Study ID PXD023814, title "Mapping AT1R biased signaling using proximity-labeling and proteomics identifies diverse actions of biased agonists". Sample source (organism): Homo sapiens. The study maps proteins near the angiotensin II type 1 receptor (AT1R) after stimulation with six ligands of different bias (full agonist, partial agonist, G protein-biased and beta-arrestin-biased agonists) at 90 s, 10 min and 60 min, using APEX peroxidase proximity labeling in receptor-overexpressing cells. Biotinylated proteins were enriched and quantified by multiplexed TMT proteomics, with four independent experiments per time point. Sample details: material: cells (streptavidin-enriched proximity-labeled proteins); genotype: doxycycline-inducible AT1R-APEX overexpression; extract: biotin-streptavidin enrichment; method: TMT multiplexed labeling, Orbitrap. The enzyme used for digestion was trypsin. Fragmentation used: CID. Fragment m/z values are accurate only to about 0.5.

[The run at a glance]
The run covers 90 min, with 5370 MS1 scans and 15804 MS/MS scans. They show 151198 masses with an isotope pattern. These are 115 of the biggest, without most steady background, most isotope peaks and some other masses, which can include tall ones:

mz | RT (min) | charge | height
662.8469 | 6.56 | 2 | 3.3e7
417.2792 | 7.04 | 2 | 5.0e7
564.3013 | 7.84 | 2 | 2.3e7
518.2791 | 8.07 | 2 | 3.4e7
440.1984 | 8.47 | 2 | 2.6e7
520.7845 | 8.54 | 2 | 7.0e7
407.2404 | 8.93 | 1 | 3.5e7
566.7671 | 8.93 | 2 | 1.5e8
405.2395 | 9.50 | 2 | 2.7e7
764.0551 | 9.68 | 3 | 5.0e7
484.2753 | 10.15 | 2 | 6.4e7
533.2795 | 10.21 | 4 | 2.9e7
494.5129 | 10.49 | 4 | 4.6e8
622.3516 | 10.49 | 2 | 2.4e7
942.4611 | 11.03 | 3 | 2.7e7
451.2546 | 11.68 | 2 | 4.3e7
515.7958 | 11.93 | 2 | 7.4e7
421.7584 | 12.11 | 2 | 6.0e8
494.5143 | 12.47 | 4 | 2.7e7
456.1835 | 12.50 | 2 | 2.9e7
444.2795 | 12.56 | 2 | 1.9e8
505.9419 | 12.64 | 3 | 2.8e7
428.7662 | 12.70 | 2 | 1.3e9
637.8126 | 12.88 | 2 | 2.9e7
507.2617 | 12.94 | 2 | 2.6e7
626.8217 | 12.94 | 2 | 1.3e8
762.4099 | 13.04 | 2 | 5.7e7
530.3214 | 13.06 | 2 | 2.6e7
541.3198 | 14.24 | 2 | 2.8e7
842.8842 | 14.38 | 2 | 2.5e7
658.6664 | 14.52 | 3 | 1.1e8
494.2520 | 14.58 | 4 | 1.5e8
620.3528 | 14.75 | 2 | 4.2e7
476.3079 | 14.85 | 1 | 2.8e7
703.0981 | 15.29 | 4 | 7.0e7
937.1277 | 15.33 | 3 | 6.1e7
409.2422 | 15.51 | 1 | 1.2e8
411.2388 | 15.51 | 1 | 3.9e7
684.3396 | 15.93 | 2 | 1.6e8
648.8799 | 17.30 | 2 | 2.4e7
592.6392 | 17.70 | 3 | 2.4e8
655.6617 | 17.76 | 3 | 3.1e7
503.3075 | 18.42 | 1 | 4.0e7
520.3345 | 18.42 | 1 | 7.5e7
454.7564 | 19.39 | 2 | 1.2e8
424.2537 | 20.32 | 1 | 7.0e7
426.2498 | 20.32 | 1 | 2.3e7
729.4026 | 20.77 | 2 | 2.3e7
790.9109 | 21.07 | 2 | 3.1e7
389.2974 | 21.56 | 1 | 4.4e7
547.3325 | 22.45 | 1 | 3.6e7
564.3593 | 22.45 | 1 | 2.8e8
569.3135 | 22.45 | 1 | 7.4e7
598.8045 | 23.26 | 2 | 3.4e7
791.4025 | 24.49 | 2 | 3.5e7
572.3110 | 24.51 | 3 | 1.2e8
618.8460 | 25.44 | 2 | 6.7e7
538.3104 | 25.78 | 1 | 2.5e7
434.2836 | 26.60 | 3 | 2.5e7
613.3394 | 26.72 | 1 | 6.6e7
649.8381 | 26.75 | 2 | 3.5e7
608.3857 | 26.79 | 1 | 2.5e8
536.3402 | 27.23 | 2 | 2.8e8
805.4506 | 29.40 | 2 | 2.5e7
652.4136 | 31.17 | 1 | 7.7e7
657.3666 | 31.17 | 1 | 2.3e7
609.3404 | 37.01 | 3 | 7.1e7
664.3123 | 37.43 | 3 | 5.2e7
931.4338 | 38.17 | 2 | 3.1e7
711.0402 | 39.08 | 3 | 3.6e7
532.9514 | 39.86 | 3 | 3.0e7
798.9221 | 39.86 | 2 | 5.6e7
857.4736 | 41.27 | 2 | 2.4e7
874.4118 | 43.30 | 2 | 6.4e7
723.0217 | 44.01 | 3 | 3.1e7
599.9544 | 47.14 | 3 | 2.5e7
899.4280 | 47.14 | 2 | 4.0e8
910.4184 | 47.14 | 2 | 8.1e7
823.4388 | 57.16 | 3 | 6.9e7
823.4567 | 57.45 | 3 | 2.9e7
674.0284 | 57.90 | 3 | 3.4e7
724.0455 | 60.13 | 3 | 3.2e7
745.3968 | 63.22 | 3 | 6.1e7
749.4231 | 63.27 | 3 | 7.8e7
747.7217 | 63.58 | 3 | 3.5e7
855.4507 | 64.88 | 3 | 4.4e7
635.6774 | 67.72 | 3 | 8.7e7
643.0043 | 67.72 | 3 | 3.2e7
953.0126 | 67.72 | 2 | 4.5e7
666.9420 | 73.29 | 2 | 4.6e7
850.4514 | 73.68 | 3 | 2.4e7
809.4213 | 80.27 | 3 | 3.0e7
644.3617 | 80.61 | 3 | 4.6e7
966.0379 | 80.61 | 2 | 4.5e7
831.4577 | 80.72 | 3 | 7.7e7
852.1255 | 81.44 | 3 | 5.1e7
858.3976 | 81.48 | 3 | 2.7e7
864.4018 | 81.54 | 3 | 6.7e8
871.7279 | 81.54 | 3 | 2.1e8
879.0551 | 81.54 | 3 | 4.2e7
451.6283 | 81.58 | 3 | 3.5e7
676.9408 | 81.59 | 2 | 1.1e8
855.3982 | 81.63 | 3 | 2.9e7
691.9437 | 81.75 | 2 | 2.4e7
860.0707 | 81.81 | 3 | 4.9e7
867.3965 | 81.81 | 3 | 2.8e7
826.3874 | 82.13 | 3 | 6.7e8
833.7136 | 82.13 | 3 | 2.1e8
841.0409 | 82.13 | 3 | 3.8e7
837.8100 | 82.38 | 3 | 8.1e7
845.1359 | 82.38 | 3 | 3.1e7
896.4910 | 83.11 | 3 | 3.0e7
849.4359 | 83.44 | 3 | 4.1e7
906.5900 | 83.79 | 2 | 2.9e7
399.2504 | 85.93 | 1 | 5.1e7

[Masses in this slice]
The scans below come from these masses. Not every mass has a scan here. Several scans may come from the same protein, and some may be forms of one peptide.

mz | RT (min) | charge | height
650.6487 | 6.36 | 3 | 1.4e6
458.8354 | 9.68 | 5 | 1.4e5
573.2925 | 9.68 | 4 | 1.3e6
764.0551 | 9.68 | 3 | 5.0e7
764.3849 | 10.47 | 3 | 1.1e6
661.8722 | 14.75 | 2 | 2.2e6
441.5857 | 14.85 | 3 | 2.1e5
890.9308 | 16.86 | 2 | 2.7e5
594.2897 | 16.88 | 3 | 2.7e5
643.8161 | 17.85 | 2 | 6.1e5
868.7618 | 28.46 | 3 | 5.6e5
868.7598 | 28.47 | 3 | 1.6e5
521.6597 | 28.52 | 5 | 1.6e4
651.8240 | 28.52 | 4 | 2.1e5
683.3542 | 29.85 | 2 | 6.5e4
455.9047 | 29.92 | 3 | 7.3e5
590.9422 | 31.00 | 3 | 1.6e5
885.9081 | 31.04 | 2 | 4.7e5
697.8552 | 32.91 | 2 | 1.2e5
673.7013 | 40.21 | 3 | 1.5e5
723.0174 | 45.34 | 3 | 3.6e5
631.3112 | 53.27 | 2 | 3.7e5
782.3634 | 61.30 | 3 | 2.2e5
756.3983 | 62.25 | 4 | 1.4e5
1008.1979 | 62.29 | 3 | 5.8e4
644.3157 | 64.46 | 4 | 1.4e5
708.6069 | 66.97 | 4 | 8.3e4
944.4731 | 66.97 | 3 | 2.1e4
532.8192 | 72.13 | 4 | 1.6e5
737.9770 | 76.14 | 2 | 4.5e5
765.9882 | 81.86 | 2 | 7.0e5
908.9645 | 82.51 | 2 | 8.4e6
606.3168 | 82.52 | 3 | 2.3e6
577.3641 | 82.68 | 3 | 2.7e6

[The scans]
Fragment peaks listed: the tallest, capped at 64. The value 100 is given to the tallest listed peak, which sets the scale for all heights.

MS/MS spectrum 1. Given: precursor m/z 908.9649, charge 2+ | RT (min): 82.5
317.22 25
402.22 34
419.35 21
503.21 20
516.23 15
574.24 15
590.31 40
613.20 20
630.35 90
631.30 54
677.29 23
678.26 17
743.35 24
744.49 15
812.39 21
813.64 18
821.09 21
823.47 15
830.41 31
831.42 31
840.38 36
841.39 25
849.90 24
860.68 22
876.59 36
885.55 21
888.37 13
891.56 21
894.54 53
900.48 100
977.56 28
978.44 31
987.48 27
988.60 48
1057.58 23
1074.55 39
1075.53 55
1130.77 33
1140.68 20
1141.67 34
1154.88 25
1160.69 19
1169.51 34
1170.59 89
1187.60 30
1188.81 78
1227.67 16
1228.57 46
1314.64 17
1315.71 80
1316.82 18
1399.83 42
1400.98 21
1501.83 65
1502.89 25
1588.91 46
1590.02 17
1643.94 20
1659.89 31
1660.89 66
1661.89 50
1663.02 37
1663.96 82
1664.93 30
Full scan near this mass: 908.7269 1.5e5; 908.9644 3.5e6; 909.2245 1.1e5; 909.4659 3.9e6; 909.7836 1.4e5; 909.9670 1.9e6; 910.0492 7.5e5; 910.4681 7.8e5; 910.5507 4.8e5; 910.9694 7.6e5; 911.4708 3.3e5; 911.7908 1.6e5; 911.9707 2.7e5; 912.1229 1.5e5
Labelled peaks: 419.35 is y3 +PFR, 630.35 is y5 +PN, 743.35 is y6 +L, 830.41 is y7 +S, 977.56 is y8 +F, 1140.68 is y9 +Y, 1227.67 is y10 +S, 1314.64 is y11 +S, 317.22 is b1 +(tmt)-S, 503.21 is b2 +W, 590.31 is b3 +S, 677.29 is b4 +S, 840.38 is b5 +Y, 987.48 is b6 +F, 1074.55 is b7 +S, 1187.60 is b8 +L, 516.23 is y4-NH3, 613.20 is y5-NH3, 1169.51 is b8-H2O, 812.39 is a5 or y7-H2O, 744.49 is y6+i
Match: (tmt)-SWSSYFSLPNPFR (99%)
Source protein: Insulin receptor substrate 4 (IRS4, O14654)

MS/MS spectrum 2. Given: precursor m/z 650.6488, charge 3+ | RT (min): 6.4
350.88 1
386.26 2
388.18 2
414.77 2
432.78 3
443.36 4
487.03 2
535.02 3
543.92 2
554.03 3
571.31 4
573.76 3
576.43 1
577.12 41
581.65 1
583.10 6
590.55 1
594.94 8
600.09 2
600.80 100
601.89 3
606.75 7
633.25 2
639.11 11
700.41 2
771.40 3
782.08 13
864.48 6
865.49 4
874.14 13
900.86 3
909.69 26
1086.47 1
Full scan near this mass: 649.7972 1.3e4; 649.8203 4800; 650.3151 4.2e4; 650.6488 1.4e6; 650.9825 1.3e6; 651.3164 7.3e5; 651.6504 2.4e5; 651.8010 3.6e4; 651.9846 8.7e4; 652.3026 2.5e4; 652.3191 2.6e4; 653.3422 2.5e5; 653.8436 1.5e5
Labelled peaks: 388.18 is y4, 639.11 is y6 +HN, 864.48 is y9 +PGA, 432.78 is y9^2, 700.41 is b5, 771.40 is b6 +A, 487.03 is b9^2 +GGS, 1086.47 is b10 +N, 782.08 is b15^2, 874.14 is b17^2 +PS, 909.69 is b18^2 +A, 865.49 is y9+i
Match: (tmt)-GAQDVAGGSNPGAHNPSAN (90%)
Source protein: Insulin receptor substrate 4 (IRS4, O14654)

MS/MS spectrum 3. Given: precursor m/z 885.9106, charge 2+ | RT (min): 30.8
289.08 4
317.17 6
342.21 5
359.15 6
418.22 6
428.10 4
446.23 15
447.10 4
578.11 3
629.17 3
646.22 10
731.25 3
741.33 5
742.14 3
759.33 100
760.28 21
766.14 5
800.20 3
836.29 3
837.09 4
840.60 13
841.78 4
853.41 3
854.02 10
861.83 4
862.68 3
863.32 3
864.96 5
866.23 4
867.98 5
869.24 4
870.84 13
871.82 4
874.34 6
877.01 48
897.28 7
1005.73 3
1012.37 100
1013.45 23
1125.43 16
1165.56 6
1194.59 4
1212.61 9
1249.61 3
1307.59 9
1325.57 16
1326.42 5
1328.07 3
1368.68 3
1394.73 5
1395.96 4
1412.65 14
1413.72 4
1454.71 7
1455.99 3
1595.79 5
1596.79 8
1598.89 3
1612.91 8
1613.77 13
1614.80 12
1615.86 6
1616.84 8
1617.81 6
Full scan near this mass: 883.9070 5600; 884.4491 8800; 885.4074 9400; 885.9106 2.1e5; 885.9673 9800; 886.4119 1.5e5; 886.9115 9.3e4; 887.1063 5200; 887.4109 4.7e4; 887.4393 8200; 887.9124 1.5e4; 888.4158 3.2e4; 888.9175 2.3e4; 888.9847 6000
Labelled peaks: 359.15 is y3 +PSR, 646.22 is y6 +SLS, 759.33 is y7 +I, 1165.56 is y10 +C(cam)MD, 1454.71 is y12 +EC(cam), 317.17 is b1 +(tmt)-S, 897.28 is b5, 1012.37 is b6 +D, 1125.43 is b7 +I, 1212.61 is b8 +S, 1412.65 is b10 +LS, 1596.79 is b12 +PS, 342.21 is y3-NH3, 741.33 is y7-H2O, 1194.59 is b8-H2O, 1394.73 is b10-H2O, 418.22 is a2, 446.23 is y4 or b2, 1307.59 is b9-H2O or y11-H2O, 1325.57 is y11 or b9, 877.01 is parent-H2O^2, 760.28 is y7+i, 1013.45 is b6+i, 1413.72 is b10+i
Match: (tmt)-SEC(cam)C(cam)MDISLSPSR (99%)
Source protein: Insulin receptor substrate 4 (IRS4, O14654)

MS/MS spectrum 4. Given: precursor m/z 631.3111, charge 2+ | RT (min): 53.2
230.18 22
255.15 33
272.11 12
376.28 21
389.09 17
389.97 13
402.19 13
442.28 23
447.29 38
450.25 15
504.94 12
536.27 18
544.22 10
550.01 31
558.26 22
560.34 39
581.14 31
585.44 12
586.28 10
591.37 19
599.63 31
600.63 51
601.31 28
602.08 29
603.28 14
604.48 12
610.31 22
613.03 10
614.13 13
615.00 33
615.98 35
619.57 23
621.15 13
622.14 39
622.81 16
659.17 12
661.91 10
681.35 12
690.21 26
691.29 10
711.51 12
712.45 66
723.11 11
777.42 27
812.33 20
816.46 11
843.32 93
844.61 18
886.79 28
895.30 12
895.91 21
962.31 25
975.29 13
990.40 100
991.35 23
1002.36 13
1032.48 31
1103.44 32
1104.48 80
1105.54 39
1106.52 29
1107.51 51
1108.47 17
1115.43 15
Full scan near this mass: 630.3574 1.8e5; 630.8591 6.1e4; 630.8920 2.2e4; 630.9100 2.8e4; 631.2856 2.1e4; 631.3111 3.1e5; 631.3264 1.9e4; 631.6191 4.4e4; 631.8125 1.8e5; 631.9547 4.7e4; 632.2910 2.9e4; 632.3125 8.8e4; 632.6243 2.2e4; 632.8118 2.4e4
Labelled peaks: 272.11 is y2 +PR, 550.01 is y4 +MF, 681.35 is y5 +M, 812.33 is y6 +M, 975.29 is y7 +Y, 450.25 is b2 +(tmt)-GY, 581.14 is b3 +M, 712.45 is b4 +M, 843.32 is b5 +M, 990.40 is b6 +F, 402.19 is y3-NH3, 622.14 is parent-H2O^2, 991.35 is b6+i
Match: (tmt)-GYMMMFPR (99%)
Source protein: Insulin receptor substrate 4 (IRS4, O14654)

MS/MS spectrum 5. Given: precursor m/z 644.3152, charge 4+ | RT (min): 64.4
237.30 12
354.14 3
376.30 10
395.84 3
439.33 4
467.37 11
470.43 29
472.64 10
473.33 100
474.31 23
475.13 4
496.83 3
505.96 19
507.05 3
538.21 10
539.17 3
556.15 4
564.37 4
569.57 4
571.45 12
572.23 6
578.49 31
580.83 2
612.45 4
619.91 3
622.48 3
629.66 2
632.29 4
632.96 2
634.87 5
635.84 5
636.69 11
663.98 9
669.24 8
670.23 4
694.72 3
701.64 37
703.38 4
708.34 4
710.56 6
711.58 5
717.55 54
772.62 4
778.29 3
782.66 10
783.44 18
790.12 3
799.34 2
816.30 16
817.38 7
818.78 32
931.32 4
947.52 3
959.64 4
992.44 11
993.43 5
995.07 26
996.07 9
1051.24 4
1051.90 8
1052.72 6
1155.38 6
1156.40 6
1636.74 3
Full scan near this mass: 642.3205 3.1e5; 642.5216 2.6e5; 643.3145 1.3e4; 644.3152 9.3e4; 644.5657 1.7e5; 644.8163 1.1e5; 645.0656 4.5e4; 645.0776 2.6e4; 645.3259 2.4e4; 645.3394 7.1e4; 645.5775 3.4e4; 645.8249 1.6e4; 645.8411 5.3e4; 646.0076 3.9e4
Labelled peaks: 376.30 is y1 +K(tmt), 473.33 is y2 +P, 237.30 is y2^2, 470.43 is y8^2, 505.96 is y9^2 +A, 571.45 is y10^2 +M, 710.56 is y12^2 +MF, 992.44 is b7, 1155.38 is b8 +Y, 578.49 is b8^2, 717.55 is b10^2 +MF, 782.66 is b11^2 +M, 818.78 is b12^2 +A, 959.64 is b16^2, 995.07 is b17^2 +A, 636.69 is y11-NH3^2, 708.34 is b10-H2O^2, 474.31 is y2+i, 993.43 is b7+i
Match: (tmt)-DNDSESDYMFMAPGAGAIPK(tmt) (90%)
Source protein: Insulin receptor substrate 4 (IRS4, O14654)

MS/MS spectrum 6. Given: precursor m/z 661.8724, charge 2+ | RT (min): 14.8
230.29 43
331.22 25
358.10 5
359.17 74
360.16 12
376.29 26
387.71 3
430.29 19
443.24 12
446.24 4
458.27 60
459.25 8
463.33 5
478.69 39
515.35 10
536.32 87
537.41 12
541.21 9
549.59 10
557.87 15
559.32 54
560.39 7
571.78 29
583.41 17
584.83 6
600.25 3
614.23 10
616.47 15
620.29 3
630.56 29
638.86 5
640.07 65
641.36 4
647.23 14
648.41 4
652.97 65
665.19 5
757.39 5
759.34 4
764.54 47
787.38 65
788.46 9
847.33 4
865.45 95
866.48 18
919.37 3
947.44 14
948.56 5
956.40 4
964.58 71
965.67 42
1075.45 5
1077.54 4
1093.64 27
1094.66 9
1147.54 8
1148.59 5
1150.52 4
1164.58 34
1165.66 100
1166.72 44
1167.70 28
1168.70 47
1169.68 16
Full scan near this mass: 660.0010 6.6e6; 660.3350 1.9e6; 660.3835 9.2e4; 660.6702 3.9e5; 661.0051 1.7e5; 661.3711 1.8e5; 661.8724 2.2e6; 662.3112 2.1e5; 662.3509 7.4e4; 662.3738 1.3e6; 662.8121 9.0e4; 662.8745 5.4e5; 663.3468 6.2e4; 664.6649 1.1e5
Labelled peaks: 376.29 is y1 +K(tmt), 536.32 is y2 +C(cam), 665.19 is y3 +E, 764.54 is y4 +V, 865.45 is y5 +T, 964.58 is y6 +V, 359.17 is b1 +(tmt)-E, 458.27 is b2 +V, 559.32 is b3 +T, 787.38 is b5 +VE, 947.44 is b6 +C(cam), 541.21 is b3-H2O, 641.36 is b4-NH3, 331.22 is a1, 430.29 is a2, 919.37 is a6, 652.97 is parent-H2O^2, 360.16 is b1+i, 459.25 is b2+i, 537.41 is y2+i, 560.39 is b3+i, 788.46 is b5+i, 866.48 is y5+i, 948.56 is b6+i, 965.67 is y6+i
Match: (tmt)-EVTVEC(cam)K(tmt) (99%)
Source protein: Sodium/potassium-transporting ATPase subunit beta-3 (ATP1B3, P54709)

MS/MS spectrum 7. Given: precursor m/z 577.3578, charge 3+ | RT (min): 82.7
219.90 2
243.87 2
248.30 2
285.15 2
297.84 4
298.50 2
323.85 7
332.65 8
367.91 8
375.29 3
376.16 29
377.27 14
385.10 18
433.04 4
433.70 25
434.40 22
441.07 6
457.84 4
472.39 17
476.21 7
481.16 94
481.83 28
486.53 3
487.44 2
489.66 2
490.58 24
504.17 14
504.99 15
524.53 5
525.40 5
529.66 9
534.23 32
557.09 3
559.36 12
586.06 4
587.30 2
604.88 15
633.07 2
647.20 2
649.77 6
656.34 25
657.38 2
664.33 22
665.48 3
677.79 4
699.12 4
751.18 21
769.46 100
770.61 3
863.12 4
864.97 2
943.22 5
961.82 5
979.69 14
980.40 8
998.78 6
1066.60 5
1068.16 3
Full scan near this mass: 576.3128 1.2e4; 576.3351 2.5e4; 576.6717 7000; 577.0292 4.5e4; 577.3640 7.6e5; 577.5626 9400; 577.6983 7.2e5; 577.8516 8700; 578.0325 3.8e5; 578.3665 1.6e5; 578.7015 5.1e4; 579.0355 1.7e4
Labelled peaks: 376.16 is y1 +K(tmt), 504.17 is y2 +Q, 664.33 is y3 +C(cam), 332.65 is y3^2, 751.18 is y4 +S, 481.16 is y6^2 +PL, 656.34 is b4, 769.46 is b5 +L, 385.10 is b5^2, 433.70 is b6^2 +P, 979.69 is b7 +L, 490.58 is b7^2, 1066.60 is b8 +S, 534.23 is b8^2, 677.79 is b10^2 +C(cam)Q, 647.20 is y3-NH3, 472.39 is y6-H2O^2, 604.88 is b9-H2O^2, 657.38 is b4+i, 665.48 is y3+i, 770.61 is b5+i
Match: (tmt)-LLSLLPLSC(cam)QK(tmt) (99%)
Source protein: Sodium-dependent multivitamin transporter (SLC5A6, Q9Y289)

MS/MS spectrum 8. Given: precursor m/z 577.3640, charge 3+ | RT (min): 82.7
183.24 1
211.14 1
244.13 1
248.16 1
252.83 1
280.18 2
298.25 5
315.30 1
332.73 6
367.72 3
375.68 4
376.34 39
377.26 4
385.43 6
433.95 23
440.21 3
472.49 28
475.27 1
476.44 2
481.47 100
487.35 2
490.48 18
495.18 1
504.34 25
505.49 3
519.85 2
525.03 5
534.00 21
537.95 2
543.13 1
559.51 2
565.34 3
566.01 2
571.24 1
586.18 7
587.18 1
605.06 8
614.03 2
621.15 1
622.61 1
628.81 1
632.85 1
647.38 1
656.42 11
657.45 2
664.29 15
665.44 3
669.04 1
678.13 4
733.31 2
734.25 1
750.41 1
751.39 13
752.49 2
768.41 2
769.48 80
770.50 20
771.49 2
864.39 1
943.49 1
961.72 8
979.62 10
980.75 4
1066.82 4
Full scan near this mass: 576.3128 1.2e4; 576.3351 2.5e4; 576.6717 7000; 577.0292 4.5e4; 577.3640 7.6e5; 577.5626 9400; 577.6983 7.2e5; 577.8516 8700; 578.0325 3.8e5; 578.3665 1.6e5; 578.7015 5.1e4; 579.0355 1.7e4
The same precursor as scan 7 and at about the same time. The peaks in common include that scan's b8^2, b10^2, y1, y2, y3, y3^2, y4 and y6^2.
Labelled peaks: 376.34 is y1 +K(tmt), 504.34 is y2 +Q, 664.29 is y3 +C(cam), 332.73 is y3^2, 751.39 is y4 +S, 481.47 is y6^2 +PL, 537.95 is y7^2 +L, 656.42 is b4, 769.48 is b5 +L, 385.43 is b5^2, 433.95 is b6^2 +P, 979.62 is b7 +L, 490.48 is b7^2, 1066.82 is b8 +S, 534.00 is b8^2, 614.03 is b9^2 +C(cam), 678.13 is b10^2 +Q, 487.35 is y2-NH3, 472.49 is y6-H2O^2, 525.03 is b8-H2O^2, 605.06 is b9-H2O^2, 377.26 is y1+i, 505.49 is y2+i, 657.45 is b4+i, 665.44 is y3+i, 752.49 is y4+i, 770.50 is b5+i, 980.75 is b7+i
Match: (tmt)-LLSLLPLSC(cam)QK(tmt) (99%)
Source protein: Sodium-dependent multivitamin transporter (SLC5A6, Q9Y289)

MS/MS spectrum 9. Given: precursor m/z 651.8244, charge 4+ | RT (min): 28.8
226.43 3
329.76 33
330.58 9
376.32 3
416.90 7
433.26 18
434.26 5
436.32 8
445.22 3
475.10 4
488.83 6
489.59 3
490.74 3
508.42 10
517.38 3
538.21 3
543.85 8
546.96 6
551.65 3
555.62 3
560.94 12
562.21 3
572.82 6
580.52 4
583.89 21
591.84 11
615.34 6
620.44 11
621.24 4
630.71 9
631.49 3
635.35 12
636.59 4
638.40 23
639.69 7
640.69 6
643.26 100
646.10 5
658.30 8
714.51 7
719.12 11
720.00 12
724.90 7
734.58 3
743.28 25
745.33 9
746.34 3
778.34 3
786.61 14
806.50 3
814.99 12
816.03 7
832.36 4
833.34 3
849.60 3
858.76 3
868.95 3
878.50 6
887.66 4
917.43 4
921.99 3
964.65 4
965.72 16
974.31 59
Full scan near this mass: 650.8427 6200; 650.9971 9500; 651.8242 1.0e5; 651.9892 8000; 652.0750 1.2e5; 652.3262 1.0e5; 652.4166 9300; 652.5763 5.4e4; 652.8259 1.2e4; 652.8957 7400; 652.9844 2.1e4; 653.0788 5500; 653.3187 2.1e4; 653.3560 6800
Labelled peaks: 376.32 is y1 +K(tmt), 433.26 is y2 +G, 658.30 is y4 +PQ, 329.76 is y4^2, 583.89 is y9^2, 743.28 is y12^2 +GNF, 786.61 is y13^2 +S, 814.99 is y14^2 +G, 745.33 is b5, 832.36 is b6 +S, 720.00 is b13^2, 974.31 is b18^2, 560.94 is b10^2 or y3, 434.26 is y2+i, 746.34 is b5+i, 833.34 is b6+i
Match: (tmt)-LSSEVSGSGSGNFGEEGNPQGK(tmt) + a sodium ion in place of a proton (+21.982 Da) (site open) (90%)
Source protein: Insulin receptor substrate 4 (IRS4, O14654)

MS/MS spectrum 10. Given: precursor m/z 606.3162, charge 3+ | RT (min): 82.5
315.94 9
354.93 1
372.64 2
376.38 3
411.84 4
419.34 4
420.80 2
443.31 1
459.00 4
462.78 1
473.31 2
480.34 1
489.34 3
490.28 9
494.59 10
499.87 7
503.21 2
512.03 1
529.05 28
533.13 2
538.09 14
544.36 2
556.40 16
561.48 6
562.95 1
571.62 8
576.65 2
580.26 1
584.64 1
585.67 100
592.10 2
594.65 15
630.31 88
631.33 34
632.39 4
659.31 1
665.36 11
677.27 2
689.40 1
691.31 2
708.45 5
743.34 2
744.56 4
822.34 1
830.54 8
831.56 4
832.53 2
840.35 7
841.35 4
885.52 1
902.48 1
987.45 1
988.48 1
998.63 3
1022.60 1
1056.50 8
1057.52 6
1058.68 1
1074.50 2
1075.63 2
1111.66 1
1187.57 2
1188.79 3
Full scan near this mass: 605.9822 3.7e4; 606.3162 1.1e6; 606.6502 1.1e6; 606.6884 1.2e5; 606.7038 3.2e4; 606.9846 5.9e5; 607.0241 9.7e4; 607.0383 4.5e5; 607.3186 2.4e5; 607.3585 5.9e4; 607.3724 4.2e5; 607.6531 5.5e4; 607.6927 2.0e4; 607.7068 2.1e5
Same neutral mass as scan 1, in a different charge state and at about the same time. Recurring here: scan 1's b5, b7, b8, y3, y5, y6 and y7.
Labelled peaks: 419.34 is y3 +PFR, 630.31 is y5 +PN, 315.94 is y5^2, 743.34 is y6 +L, 830.54 is y7 +S, 489.34 is y8^2 +F, 840.35 is b5, 494.59 is b6^2 +F, 1074.50 is b7 +S, 538.09 is b7^2, 1187.57 is b8 +L, 594.65 is b8^2, 1056.50 is b7-H2O, 529.05 is b7-H2O^2, 585.67 is b8-H2O^2, 631.33 is y5+i, 831.56 is y7+i, 841.35 is b5+i, 1057.52 is b7-H2O+i
Match: (tmt)-SWSSYFSLPNPFR (99%)
Source protein: Insulin receptor substrate 4 (IRS4, O14654)

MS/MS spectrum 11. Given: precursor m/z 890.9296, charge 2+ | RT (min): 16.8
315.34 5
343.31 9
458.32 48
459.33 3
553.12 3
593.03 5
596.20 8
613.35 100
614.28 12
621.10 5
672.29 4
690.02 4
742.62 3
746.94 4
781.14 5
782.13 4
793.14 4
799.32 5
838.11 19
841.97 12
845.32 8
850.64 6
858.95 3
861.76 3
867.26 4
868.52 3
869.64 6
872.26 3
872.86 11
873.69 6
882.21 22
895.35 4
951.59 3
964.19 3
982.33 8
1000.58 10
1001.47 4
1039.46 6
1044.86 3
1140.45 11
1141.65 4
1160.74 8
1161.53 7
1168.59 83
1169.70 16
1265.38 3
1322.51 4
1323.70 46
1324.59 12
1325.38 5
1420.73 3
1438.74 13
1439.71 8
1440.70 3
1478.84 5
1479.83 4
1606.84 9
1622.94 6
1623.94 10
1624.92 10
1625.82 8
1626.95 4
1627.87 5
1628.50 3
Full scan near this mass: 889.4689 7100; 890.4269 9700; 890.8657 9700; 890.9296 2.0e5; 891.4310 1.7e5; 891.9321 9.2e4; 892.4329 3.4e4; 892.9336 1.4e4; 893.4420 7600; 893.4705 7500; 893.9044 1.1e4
Labelled peaks: 613.35 is y6, 742.62 is y7 +E, 1000.58 is y11, 1160.74 is y12 +C(cam), 1323.70 is y13 +Y, 1438.74 is y14 +D, 343.31 is b1 +(tmt)-L, 458.32 is b2 +D, 895.35 is b6, 982.33 is b7 +S, 1039.46 is b8 +G, 1168.59 is b9 +E, 1322.51 is b11 +PG, 1478.84 is b13 +GV, 1606.84 is b14 +Q, 868.52 is y9-H2O, 1420.73 is y14-H2O, 315.34 is a1, 882.21 is parent-H2O^2, 614.28 is y6+i, 1001.47 is y11+i, 1169.70 is b9+i, 1324.59 is y13+i, 1439.71 is y14+i, 1479.83 is b13+i
Match: (tmt)-LDYC(cam)GGSGEPGGVQR (99%)
Source protein: SH2 domain-containing adapter protein B (SHB, Q15464)

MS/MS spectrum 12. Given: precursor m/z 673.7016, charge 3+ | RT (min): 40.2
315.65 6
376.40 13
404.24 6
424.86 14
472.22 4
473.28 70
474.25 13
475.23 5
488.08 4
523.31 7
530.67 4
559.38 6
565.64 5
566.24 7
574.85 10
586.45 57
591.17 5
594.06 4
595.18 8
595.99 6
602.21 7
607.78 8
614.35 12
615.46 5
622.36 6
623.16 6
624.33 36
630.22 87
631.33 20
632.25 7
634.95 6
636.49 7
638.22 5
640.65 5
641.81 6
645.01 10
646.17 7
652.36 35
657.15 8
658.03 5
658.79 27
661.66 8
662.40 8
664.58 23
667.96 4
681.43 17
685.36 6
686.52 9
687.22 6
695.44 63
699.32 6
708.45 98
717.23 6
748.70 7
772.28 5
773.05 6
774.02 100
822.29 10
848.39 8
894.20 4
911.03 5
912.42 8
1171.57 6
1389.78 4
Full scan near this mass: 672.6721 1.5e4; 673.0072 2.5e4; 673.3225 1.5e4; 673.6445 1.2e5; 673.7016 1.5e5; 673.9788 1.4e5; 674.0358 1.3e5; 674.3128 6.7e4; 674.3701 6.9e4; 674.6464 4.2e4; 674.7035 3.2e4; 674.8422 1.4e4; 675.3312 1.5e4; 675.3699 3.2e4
Labelled peaks: 376.40 is y1 +K(tmt), 473.28 is y2 +P, 586.45 is y3 +I, 622.36 is y10^2, 574.85 is b8^2, 624.33 is b9^2 +V, 774.02 is b12^2 +SVI, 658.79 is b10-H2O^2, 708.45 is b11-H2O^2, 822.29 is b13^2 or y13-H2O^2, 474.25 is y2+i
Match: (tmt)-QEEC(cam)AETAVSVIPK(tmt) (90%)
Source protein: Disks large-associated protein 5 (DLGAP5, Q15398)

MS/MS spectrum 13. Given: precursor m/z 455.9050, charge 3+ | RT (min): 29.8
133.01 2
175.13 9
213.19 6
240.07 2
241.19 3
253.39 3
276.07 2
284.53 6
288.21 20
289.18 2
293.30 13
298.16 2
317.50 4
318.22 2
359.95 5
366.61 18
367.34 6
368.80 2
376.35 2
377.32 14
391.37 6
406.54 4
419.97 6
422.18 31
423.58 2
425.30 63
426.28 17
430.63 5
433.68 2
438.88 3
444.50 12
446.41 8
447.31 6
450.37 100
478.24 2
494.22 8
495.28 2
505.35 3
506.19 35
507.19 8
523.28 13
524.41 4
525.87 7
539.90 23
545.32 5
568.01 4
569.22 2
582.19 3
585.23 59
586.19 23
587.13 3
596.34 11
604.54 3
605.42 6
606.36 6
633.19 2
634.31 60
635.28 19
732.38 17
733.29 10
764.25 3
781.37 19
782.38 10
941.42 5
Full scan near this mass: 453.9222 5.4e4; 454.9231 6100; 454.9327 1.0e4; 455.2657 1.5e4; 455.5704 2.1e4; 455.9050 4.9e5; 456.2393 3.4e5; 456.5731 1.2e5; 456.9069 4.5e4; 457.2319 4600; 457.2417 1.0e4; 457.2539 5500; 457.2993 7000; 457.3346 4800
Labelled peaks: 175.13 is y1 +R, 288.21 is y2 +L, 425.30 is y3 +H, 213.19 is y3^2, 585.23 is y4 +C(cam), 293.30 is y4^2, 732.38 is y5 +F, 366.61 is y5^2, 430.63 is y6^2 +Q, 377.32 is b1 +(tmt)-F, 506.19 is b2 +E, 634.31 is b3 +Q, 781.37 is b4 +F, 391.37 is b4^2, 941.42 is b5 +C(cam), 539.90 is b6^2 +H, 596.34 is b7^2 +L, 478.24 is a2, 606.36 is a3, 426.28 is y3+i, 507.19 is b2+i, 586.19 is y4+i, 635.28 is b3+i, 733.29 is y5+i, 782.38 is b4+i
Match: (tmt)-FEQFC(cam)HLR (99%)
Source protein: Insulin receptor substrate 4 (IRS4, O14654)

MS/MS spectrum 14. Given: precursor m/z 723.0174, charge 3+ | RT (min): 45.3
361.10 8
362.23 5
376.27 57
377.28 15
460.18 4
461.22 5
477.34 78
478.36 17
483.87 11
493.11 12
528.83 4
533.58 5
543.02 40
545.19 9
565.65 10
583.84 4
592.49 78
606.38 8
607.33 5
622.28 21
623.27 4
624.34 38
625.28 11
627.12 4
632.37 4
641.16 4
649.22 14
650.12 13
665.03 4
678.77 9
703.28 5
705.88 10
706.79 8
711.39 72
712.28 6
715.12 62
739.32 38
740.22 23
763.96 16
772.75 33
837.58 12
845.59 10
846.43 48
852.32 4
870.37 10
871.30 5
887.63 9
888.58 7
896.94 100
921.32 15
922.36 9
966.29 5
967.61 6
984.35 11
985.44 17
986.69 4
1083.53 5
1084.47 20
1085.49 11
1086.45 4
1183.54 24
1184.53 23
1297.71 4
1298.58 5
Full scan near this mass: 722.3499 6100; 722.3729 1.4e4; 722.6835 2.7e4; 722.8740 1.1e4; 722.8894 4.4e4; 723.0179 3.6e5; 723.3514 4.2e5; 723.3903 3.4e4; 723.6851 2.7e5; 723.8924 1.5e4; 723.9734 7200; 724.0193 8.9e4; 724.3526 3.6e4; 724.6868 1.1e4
Labelled peaks: 376.27 is y1 +K(tmt), 477.34 is y2 +T, 624.34 is y3 +F, 739.32 is y4 +D, 870.37 is y5 +M, 1083.53 is y7 +VN, 545.19 is b3 +(tmt)-EAD, 632.37 is b4 +S, 921.32 is b7 +SSD, 461.22 is b7^2, 1084.47 is b8 +Y, 543.02 is b8^2, 1183.54 is b9 +V, 592.49 is b9^2, 1297.71 is b10 +N, 649.22 is b10^2, 715.12 is b11^2 +M, 772.75 is b12^2 +D, 606.38 is y3-H2O, 705.88 is b11-H2O^2, 887.63 is b14-H2O^2, 377.28 is y1+i, 478.36 is y2+i, 625.28 is y3+i, 740.22 is y4+i, 871.30 is y5+i, 922.36 is b7+i, 1085.49 is b8+i
Match: (tmt)-EADSSSDYVNMDFTK(tmt) (99%)
Source protein: Insulin receptor substrate 4 (IRS4, O14654)

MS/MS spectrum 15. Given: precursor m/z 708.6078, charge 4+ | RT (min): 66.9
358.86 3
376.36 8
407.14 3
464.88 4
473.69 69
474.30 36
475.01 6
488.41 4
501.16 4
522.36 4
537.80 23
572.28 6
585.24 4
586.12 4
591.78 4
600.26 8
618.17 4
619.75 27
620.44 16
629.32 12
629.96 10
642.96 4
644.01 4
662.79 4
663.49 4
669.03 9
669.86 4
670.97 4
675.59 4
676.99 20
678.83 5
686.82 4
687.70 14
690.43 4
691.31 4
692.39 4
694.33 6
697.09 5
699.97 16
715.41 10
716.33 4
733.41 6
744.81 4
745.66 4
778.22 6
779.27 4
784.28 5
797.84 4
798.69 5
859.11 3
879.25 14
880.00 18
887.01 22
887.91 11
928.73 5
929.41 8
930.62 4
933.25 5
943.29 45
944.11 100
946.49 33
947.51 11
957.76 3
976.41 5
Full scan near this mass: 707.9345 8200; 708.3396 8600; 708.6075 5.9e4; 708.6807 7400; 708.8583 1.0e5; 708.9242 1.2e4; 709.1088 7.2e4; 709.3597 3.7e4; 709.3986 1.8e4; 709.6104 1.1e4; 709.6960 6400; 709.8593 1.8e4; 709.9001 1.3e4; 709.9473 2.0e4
Labelled peaks: 778.22 is y6, 946.49 is y8 +PA, 473.69 is y8^2, 879.25 is y15^2, 501.16 is b3 +(tmt)-GDV, 600.26 is b4 +V, 715.41 is b5 +D, 537.80 is b8^2 +PYV, 669.03 is b10^2 +YV, 887.01 is b14^2, 943.29 is b15^2 +I, 619.75 is y16^3 or b9^2, 716.33 is b5+i, 779.27 is y6+i, 947.51 is y8+i
Match: (tmt)-GDVVDPYVYVEIHGIPADC(cam)AEQR (90%)
Source protein: Inactive phospholipase C-like protein 2 (PLCL2, Q9UPR0)

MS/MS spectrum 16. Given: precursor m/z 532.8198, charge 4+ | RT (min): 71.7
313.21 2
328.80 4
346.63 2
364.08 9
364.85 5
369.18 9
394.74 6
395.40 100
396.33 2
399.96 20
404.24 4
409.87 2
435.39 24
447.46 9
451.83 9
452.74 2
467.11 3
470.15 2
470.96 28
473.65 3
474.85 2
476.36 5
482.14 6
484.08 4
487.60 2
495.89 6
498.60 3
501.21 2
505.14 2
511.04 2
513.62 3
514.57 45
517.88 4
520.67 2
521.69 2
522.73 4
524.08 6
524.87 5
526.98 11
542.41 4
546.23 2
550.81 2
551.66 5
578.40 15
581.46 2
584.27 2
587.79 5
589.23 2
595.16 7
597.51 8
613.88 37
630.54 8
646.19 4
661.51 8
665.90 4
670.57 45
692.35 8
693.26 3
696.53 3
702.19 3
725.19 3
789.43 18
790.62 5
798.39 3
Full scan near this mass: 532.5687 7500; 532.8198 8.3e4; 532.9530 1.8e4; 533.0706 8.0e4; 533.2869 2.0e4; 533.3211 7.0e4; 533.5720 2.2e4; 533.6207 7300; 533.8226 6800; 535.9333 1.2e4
Labelled peaks: 369.18 is y3 +PPR, 482.14 is y4 +I, 789.43 is y7 +PPL, 395.40 is y7^2, 451.83 is y8^2 +I, 798.39 is b8, 399.96 is b8^2, 435.39 is b9^2 +A, 470.96 is b10^2 +A, 514.57 is b11^2 +S, 578.40 is b13^2 +GA, 613.88 is b14^2 +A, 670.57 is b15^2 +I, 661.51 is b15-H2O^2, 790.62 is y7+i
Match: (tmt)-AAAAAAAAAASGAAIPPLIPPR (99%)
Source protein: Insulin receptor substrate 4 (IRS4, O14654)

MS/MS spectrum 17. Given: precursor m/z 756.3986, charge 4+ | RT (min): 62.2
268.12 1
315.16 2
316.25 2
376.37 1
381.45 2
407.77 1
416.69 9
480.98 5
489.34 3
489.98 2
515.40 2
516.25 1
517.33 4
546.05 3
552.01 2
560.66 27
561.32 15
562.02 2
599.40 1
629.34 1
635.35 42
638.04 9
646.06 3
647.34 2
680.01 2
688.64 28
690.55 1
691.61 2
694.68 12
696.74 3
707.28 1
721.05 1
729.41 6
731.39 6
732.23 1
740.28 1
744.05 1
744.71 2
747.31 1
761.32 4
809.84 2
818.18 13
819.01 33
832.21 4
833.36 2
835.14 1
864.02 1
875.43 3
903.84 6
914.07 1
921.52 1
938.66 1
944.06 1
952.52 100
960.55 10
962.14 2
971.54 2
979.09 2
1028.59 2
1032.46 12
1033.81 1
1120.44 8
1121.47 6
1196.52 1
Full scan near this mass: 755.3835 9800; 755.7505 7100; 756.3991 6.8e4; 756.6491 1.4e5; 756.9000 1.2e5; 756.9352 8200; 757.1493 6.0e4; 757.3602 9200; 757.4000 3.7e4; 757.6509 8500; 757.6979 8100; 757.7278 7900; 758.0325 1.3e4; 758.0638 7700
Labelled peaks: 818.18 is y12^2, 546.05 is y12^3, 952.52 is y15^2 +PGL, 635.35 is y15^3, 1032.46 is y16^2 +C(cam), 517.33 is b3 +(tmt)-SSI, 761.32 is b5 +ED, 832.21 is b6 +A, 416.69 is b6^2, 960.55 is b7 +Q, 1120.44 is b8 +C(cam), 560.66 is b8^2, 638.04 is b10^2 +PG, 694.68 is b11^2 +L, 489.34 is a3, 688.64 is y16^3 or y4, 833.36 is b6+i, 1121.47 is b8+i
Match: (tmt)-SSIEDAQC(cam)PGLPDLIEENHVVNK(tmt) (99%)
Source protein: Disks large-associated protein 5 (DLGAP5, Q15398)

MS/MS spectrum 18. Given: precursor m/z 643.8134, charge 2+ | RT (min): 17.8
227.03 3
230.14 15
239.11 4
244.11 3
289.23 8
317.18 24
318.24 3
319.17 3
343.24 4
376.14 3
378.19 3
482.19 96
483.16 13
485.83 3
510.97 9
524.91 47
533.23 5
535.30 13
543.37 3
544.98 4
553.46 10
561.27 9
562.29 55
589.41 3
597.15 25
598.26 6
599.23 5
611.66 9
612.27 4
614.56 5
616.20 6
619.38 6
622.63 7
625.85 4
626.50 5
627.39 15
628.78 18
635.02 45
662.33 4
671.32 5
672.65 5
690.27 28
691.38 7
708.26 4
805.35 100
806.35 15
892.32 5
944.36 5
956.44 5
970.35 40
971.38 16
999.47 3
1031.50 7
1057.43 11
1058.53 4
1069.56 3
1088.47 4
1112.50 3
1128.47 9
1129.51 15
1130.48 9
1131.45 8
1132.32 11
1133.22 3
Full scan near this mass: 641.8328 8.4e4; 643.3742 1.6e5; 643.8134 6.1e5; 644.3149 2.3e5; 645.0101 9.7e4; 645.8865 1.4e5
Labelled peaks: 239.11 is y2 +GY, 482.19 is y4 +SR, 597.15 is y5 +D, 970.35 is y8 +PFE, 485.83 is y8^2, 317.18 is b1 +(tmt)-S, 561.27 is b3 +PF, 690.27 is b4 +E, 805.35 is b5 +D, 892.32 is b6 +S, 524.91 is b7^2 +R, 553.46 is b8^2 +G, 378.19 is y3-NH3, 708.26 is y6-H2O, 543.37 is b3-H2O, 1031.50 is b7-NH3, 1088.47 is b8-NH3, 289.23 is a1, 533.23 is a3, 662.33 is a4, 635.02 is parent-H2O^2, 483.16 is y4+i, 598.26 is y5+i, 691.38 is b4+i, 806.35 is b5+i, 971.38 is y8+i
Match: (tmt)-SPFEDSRGY (99%)
Source protein: Insulin receptor substrate 4 (IRS4, O14654)

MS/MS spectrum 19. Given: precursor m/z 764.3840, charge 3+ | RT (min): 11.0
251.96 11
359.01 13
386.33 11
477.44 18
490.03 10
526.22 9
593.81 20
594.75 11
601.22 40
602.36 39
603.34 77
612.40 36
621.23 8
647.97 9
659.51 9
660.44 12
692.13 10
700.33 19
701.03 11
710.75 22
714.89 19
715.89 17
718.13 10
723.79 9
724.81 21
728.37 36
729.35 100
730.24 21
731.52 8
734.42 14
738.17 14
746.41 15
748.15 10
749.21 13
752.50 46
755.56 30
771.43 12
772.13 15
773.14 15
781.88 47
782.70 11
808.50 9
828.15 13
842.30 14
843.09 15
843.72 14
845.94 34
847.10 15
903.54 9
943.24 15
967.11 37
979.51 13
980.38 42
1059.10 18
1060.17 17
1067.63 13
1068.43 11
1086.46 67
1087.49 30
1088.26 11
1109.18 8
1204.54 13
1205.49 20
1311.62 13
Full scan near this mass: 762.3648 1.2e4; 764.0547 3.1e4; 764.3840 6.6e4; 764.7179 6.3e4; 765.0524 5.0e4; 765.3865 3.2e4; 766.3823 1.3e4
Compared with scan 2, the neutral mass is about 341.21 Da heavier. Recurring here: that scan's b5, b6, b10 and b15^2. Moved by the same mass, divided by the ion's charge: that scan's y4 to 729.35 (y7 here), y6 to 980.38 (y9 here), y9 to 1205.49 (y12 here), y9^2 to 603.34 (y12^2 here).
Labelled peaks: 729.35 is y7, 980.38 is y9 +HN, 526.22 is y10^2 +A, 1205.49 is y12 +PG, 603.34 is y12^2, 660.44 is y13^2 +N, 845.94 is y18^2, 903.54 is y19^2 +D, 601.22 is b4, 700.33 is b5 +V, 771.43 is b6 +A, 1086.46 is b10, 621.23 is b12^2 +PG, 1311.62 is b13 +A, 724.81 is b14^2 +H, 781.88 is b15^2 +N, 967.11 is b19^2, 1059.10 is b21^2 +LA, 730.24 is y7+i, 1087.49 is b10+i
Match: (tmt)-GAQDVAGGSNPGAHNPSAN(deam)LAR (85%); (tmt)-GAQDVAGGSNPGAHN(deam)PSANLAR (5%)
The peaks do not settle the modification site.
Source protein: Insulin receptor substrate 4 (IRS4, O14654)

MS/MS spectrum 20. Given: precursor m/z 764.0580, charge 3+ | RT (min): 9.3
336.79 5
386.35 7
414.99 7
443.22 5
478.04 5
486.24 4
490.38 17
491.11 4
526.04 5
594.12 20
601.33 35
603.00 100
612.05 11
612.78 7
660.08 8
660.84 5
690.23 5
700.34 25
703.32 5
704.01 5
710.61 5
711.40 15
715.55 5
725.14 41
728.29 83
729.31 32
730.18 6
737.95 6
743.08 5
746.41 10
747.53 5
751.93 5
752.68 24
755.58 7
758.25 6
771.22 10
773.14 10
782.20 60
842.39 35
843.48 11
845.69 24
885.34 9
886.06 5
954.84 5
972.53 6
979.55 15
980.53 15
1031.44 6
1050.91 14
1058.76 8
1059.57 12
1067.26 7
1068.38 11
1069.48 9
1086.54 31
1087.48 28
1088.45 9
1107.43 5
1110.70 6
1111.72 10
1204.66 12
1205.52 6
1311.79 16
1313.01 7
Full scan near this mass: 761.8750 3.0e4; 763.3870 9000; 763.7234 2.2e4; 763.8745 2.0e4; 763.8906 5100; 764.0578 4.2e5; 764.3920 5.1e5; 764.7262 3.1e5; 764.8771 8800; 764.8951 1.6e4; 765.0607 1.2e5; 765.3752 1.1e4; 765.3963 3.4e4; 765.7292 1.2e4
Relative to scan 19, the neutral mass is about 0.98 Da lighter. The peaks in common include that scan's b10, b13, b14^2, b15^2, b21^2, y12^2, y13^2 and y18^2.
Labelled peaks: 728.29 is y7, 842.39 is y8 +N, 979.55 is y9 +H, 490.38 is y9^2, 1107.43 is y11 +GA, 1204.66 is y12 +P, 603.00 is y12^2, 660.08 is y13^2 +N, 703.32 is y14^2 +S, 845.69 is y18^2, 486.24 is b3 +(tmt)-GAQ, 601.33 is b4 +D, 700.34 is b5 +V, 771.22 is b6 +A, 885.34 is b8 +GG, 972.53 is b9 +S, 1086.54 is b10 +N, 1311.79 is b13 +PGA, 725.14 is b14^2 +H, 782.20 is b15^2 +N, 1058.76 is b21^2, 711.40 is y7-NH3, 612.05 is b12-H2O^2, 773.14 is b15-H2O^2, 758.25 is parent-H2O^3, 729.31 is y7+i, 843.48 is y8+i, 1205.52 is y12+i
Match: (tmt)-GAQDVAGGSNPGAHNPSANLAR (99%)
Source protein: Insulin receptor substrate 4 (IRS4, O14654)

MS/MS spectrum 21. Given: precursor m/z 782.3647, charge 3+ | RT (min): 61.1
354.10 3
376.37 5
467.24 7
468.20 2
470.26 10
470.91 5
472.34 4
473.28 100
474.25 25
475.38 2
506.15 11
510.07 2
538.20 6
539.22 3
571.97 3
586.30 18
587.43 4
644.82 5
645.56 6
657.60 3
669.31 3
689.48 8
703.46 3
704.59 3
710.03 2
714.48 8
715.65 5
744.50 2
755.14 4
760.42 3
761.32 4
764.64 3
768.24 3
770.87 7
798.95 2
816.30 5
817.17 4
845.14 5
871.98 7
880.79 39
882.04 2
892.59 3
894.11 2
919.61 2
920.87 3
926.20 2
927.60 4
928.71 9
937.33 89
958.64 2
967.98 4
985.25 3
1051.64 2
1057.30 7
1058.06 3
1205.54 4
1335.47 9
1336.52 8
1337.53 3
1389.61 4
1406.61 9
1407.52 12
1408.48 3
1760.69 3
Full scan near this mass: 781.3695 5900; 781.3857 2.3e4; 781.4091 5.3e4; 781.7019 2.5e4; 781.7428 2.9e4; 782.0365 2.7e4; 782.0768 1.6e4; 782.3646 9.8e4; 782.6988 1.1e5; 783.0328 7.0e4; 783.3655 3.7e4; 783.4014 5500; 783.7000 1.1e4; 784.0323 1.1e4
Compared with scan 5, this peptide measures about 229.16 Da lighter. Shared peaks include that scan's y1, y2, y8^2 and y9^2. Shifted by that mass, divided by the ion's charge: scan 5's b8 to 926.20, b17^2 to 880.79.
Labelled peaks: 376.37 is y1 +K(tmt), 473.28 is y2 +P, 586.30 is y3 +I, 657.60 is y4 +A, 714.48 is y5 +G, 470.26 is y8^2 +PGA, 506.15 is y9^2 +A, 644.82 is y11^2 +FM, 926.20 is b8, 1057.30 is b9 +M, 1335.47 is b11 +FM, 1406.61 is b12 +A, 816.30 is b15^2 +PGA, 880.79 is b17^2 +GA, 937.33 is b18^2 +I, 928.71 is b18-NH3^2, 474.25 is y2+i, 587.43 is y3+i, 1336.52 is b11+i
Match: DNDSESDYMFMAPGAGAIPK(tmt) (99%)
Source protein: Insulin receptor substrate 4 (IRS4, O14654)

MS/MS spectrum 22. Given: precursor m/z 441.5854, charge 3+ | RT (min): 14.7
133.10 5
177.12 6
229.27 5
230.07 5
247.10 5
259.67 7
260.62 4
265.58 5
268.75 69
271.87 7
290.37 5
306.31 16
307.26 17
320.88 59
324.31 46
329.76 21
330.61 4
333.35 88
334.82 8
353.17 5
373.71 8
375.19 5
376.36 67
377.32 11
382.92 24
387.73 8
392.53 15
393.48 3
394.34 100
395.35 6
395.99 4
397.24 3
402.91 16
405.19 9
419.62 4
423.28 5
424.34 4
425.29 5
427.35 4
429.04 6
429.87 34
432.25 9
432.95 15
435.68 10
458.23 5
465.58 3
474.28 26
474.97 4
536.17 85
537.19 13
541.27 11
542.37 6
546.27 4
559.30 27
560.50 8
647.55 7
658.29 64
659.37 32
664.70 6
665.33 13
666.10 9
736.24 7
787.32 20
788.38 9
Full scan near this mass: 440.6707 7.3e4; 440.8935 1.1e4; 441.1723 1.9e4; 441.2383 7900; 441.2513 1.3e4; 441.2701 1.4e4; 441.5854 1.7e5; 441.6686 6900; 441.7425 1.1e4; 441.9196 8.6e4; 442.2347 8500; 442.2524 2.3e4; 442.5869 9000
The same neutral mass as scan 6, at another charge and at about the same time. Recurring here: scan 6's b2, b3, b5, y1, y2 and y3.
Labelled peaks: 376.36 is y1 +K(tmt), 536.17 is y2 +C(cam), 268.75 is y2^2, 665.33 is y3 +E, 333.35 is y3^2, 382.92 is y4^2 +V, 458.23 is b2 +(tmt)-EV, 559.30 is b3 +T, 658.29 is b4 +V, 329.76 is b4^2, 787.32 is b5 +E, 394.34 is b5^2, 373.71 is y4-H2O^2, 541.27 is b3-H2O, 320.88 is b4-H2O^2, 435.68 is parent-H2O^3, 377.32 is y1+i, 537.19 is y2+i, 659.37 is b4+i, 788.38 is b5+i
Match: (tmt)-EVTVEC(cam)K(tmt) (99%)
Source protein: Sodium/potassium-transporting ATPase subunit beta-3 (ATP1B3, P54709)

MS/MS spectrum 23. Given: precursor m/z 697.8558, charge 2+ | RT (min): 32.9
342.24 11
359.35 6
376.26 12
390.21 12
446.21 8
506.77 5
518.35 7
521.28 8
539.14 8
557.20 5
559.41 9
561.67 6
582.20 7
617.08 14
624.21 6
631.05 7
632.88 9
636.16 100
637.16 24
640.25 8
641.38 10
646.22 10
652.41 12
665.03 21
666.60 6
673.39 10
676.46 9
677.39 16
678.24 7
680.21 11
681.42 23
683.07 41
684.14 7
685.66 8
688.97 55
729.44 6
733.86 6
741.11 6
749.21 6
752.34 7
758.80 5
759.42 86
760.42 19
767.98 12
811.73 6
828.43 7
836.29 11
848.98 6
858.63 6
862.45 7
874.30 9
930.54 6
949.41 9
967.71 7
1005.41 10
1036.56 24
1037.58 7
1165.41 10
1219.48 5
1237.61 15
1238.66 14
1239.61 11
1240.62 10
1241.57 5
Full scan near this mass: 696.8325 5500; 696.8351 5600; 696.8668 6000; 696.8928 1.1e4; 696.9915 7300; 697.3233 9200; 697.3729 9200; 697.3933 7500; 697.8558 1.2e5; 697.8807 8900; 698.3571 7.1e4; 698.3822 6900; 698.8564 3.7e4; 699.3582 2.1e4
Relative to scan 3, this peptide measures about 376.11 Da lighter. The peaks in common include that scan's y6 and y7. Shifted by that mass: that scan's b5 to 521.28 (b2 here), b6 to 636.16 (b3 here), b7 to 749.21 (b4 here), b8 to 836.29 (b5 here), b10 to 1036.56 (b7 here).
Labelled peaks: 446.21 is y4, 646.22 is y6 +SL, 759.42 is y7 +I, 874.30 is y8 +D, 1005.41 is y9 +M, 390.21 is b1 +(tmt)-C(cam), 521.28 is b2 +M, 636.16 is b3 +D, 749.21 is b4 +I, 836.29 is b5 +S, 949.41 is b6 +L, 1036.56 is b7 +S, 688.97 is parent-H2O^2, 637.16 is b3+i, 760.42 is y7+i, 1037.58 is b7+i
Match: (tmt)-C(cam)MDISLSPSR (99%)
Source protein: Insulin receptor substrate 4 (IRS4, O14654)

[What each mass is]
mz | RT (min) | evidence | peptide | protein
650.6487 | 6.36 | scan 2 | (tmt)-GAQDVAGGSNPGAHNPSAN | IRS4
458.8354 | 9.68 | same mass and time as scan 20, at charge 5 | (tmt)-GAQDVAGGSNPGAHNPSANLAR | IRS4
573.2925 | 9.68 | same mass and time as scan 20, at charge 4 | (tmt)-GAQDVAGGSNPGAHNPSANLAR | IRS4
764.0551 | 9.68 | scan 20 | (tmt)-GAQDVAGGSNPGAHNPSANLAR | IRS4
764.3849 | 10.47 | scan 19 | (tmt)-GAQDVAGGSNPGAHNPSAN(deam)LAR (site uncertain) | IRS4
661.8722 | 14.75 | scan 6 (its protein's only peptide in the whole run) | (tmt)-EVTVEC(cam)K(tmt) | ATP1B3 (rests on one peptide)
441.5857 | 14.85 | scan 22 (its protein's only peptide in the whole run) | (tmt)-EVTVEC(cam)K(tmt) | ATP1B3 (rests on one peptide)
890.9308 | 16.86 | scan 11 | (tmt)-LDYC(cam)GGSGEPGGVQR | SHB
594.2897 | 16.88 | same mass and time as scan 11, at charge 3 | (tmt)-LDYC(cam)GGSGEPGGVQR | SHB
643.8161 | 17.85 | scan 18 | (tmt)-SPFEDSRGY | IRS4
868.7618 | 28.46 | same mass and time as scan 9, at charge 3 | (tmt)-LSSEVSGSGSGNFGEEGNPQGK(tmt) and a sodium ion in place of a proton (+21.982 Da), position not fixed by the fragments | IRS4
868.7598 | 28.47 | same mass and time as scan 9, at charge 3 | (tmt)-LSSEVSGSGSGNFGEEGNPQGK(tmt) with a sodium ion in place of a proton (+21.982 Da); the site is not settled | IRS4
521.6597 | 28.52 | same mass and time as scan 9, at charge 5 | (tmt)-LSSEVSGSGSGNFGEEGNPQGK(tmt), carrying a sodium ion in place of a proton (+21.982 Da) at an undetermined site | IRS4
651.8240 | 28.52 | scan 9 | (tmt)-LSSEVSGSGSGNFGEEGNPQGK(tmt) and a sodium ion in place of a proton (+21.982 Da), position not fixed by the fragments | IRS4
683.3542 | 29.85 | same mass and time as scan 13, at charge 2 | (tmt)-FEQFC(cam)HLR | IRS4
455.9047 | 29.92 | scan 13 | (tmt)-FEQFC(cam)HLR | IRS4
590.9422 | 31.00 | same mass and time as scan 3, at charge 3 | (tmt)-SEC(cam)C(cam)MDISLSPSR | IRS4
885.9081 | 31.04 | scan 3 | (tmt)-SEC(cam)C(cam)MDISLSPSR | IRS4
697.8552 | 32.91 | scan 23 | (tmt)-C(cam)MDISLSPSR | IRS4
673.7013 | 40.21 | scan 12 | (tmt)-QEEC(cam)AETAVSVIPK(tmt) | DLGAP5
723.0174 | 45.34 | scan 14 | (tmt)-EADSSSDYVNMDFTK(tmt) | IRS4
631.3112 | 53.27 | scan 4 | (tmt)-GYMMMFPR | IRS4
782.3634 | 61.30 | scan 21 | DNDSESDYMFMAPGAGAIPK(tmt) | IRS4
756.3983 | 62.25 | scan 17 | (tmt)-SSIEDAQC(cam)PGLPDLIEENHVVNK(tmt) | DLGAP5
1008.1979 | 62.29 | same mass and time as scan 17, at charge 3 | (tmt)-SSIEDAQC(cam)PGLPDLIEENHVVNK(tmt) | DLGAP5
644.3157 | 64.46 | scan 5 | (tmt)-DNDSESDYMFMAPGAGAIPK(tmt) | IRS4
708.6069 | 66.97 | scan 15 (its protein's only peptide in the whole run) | (tmt)-GDVVDPYVYVEIHGIPADC(cam)AEQR | PLCL2 (rests on one peptide)
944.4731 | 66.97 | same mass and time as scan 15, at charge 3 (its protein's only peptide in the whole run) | (tmt)-GDVVDPYVYVEIHGIPADC(cam)AEQR | PLCL2 (rests on one peptide)
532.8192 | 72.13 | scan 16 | (tmt)-AAAAAAAAAASGAAIPPLIPPR | IRS4
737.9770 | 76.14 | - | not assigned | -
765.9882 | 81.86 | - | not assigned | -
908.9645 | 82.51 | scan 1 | (tmt)-SWSSYFSLPNPFR | IRS4
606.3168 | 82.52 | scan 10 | (tmt)-SWSSYFSLPNPFR | IRS4
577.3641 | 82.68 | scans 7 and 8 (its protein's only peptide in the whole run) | (tmt)-LLSLLPLSC(cam)QK(tmt) | SLC5A6 (rests on one peptide)

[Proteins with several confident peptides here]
- Scans 1, 2, 3, 4, 5, 9, 10, 13, 14, 16, 18, 19, 20, 21 and 23: 12 peptides of Insulin receptor substrate 4 (IRS4, O14654). These scans cover residues 124-145, 377-384, 456-477, 735-749, 772-791, 804-816, 914-928, 1052-1064 and 1177-1198 of its 1257 residues.
- Scans 12 and 17: 2 peptides of Disks large-associated protein 5 (DLGAP5, Q15398). These scans cover residues 589-602 and 689-711 of its 846 residues.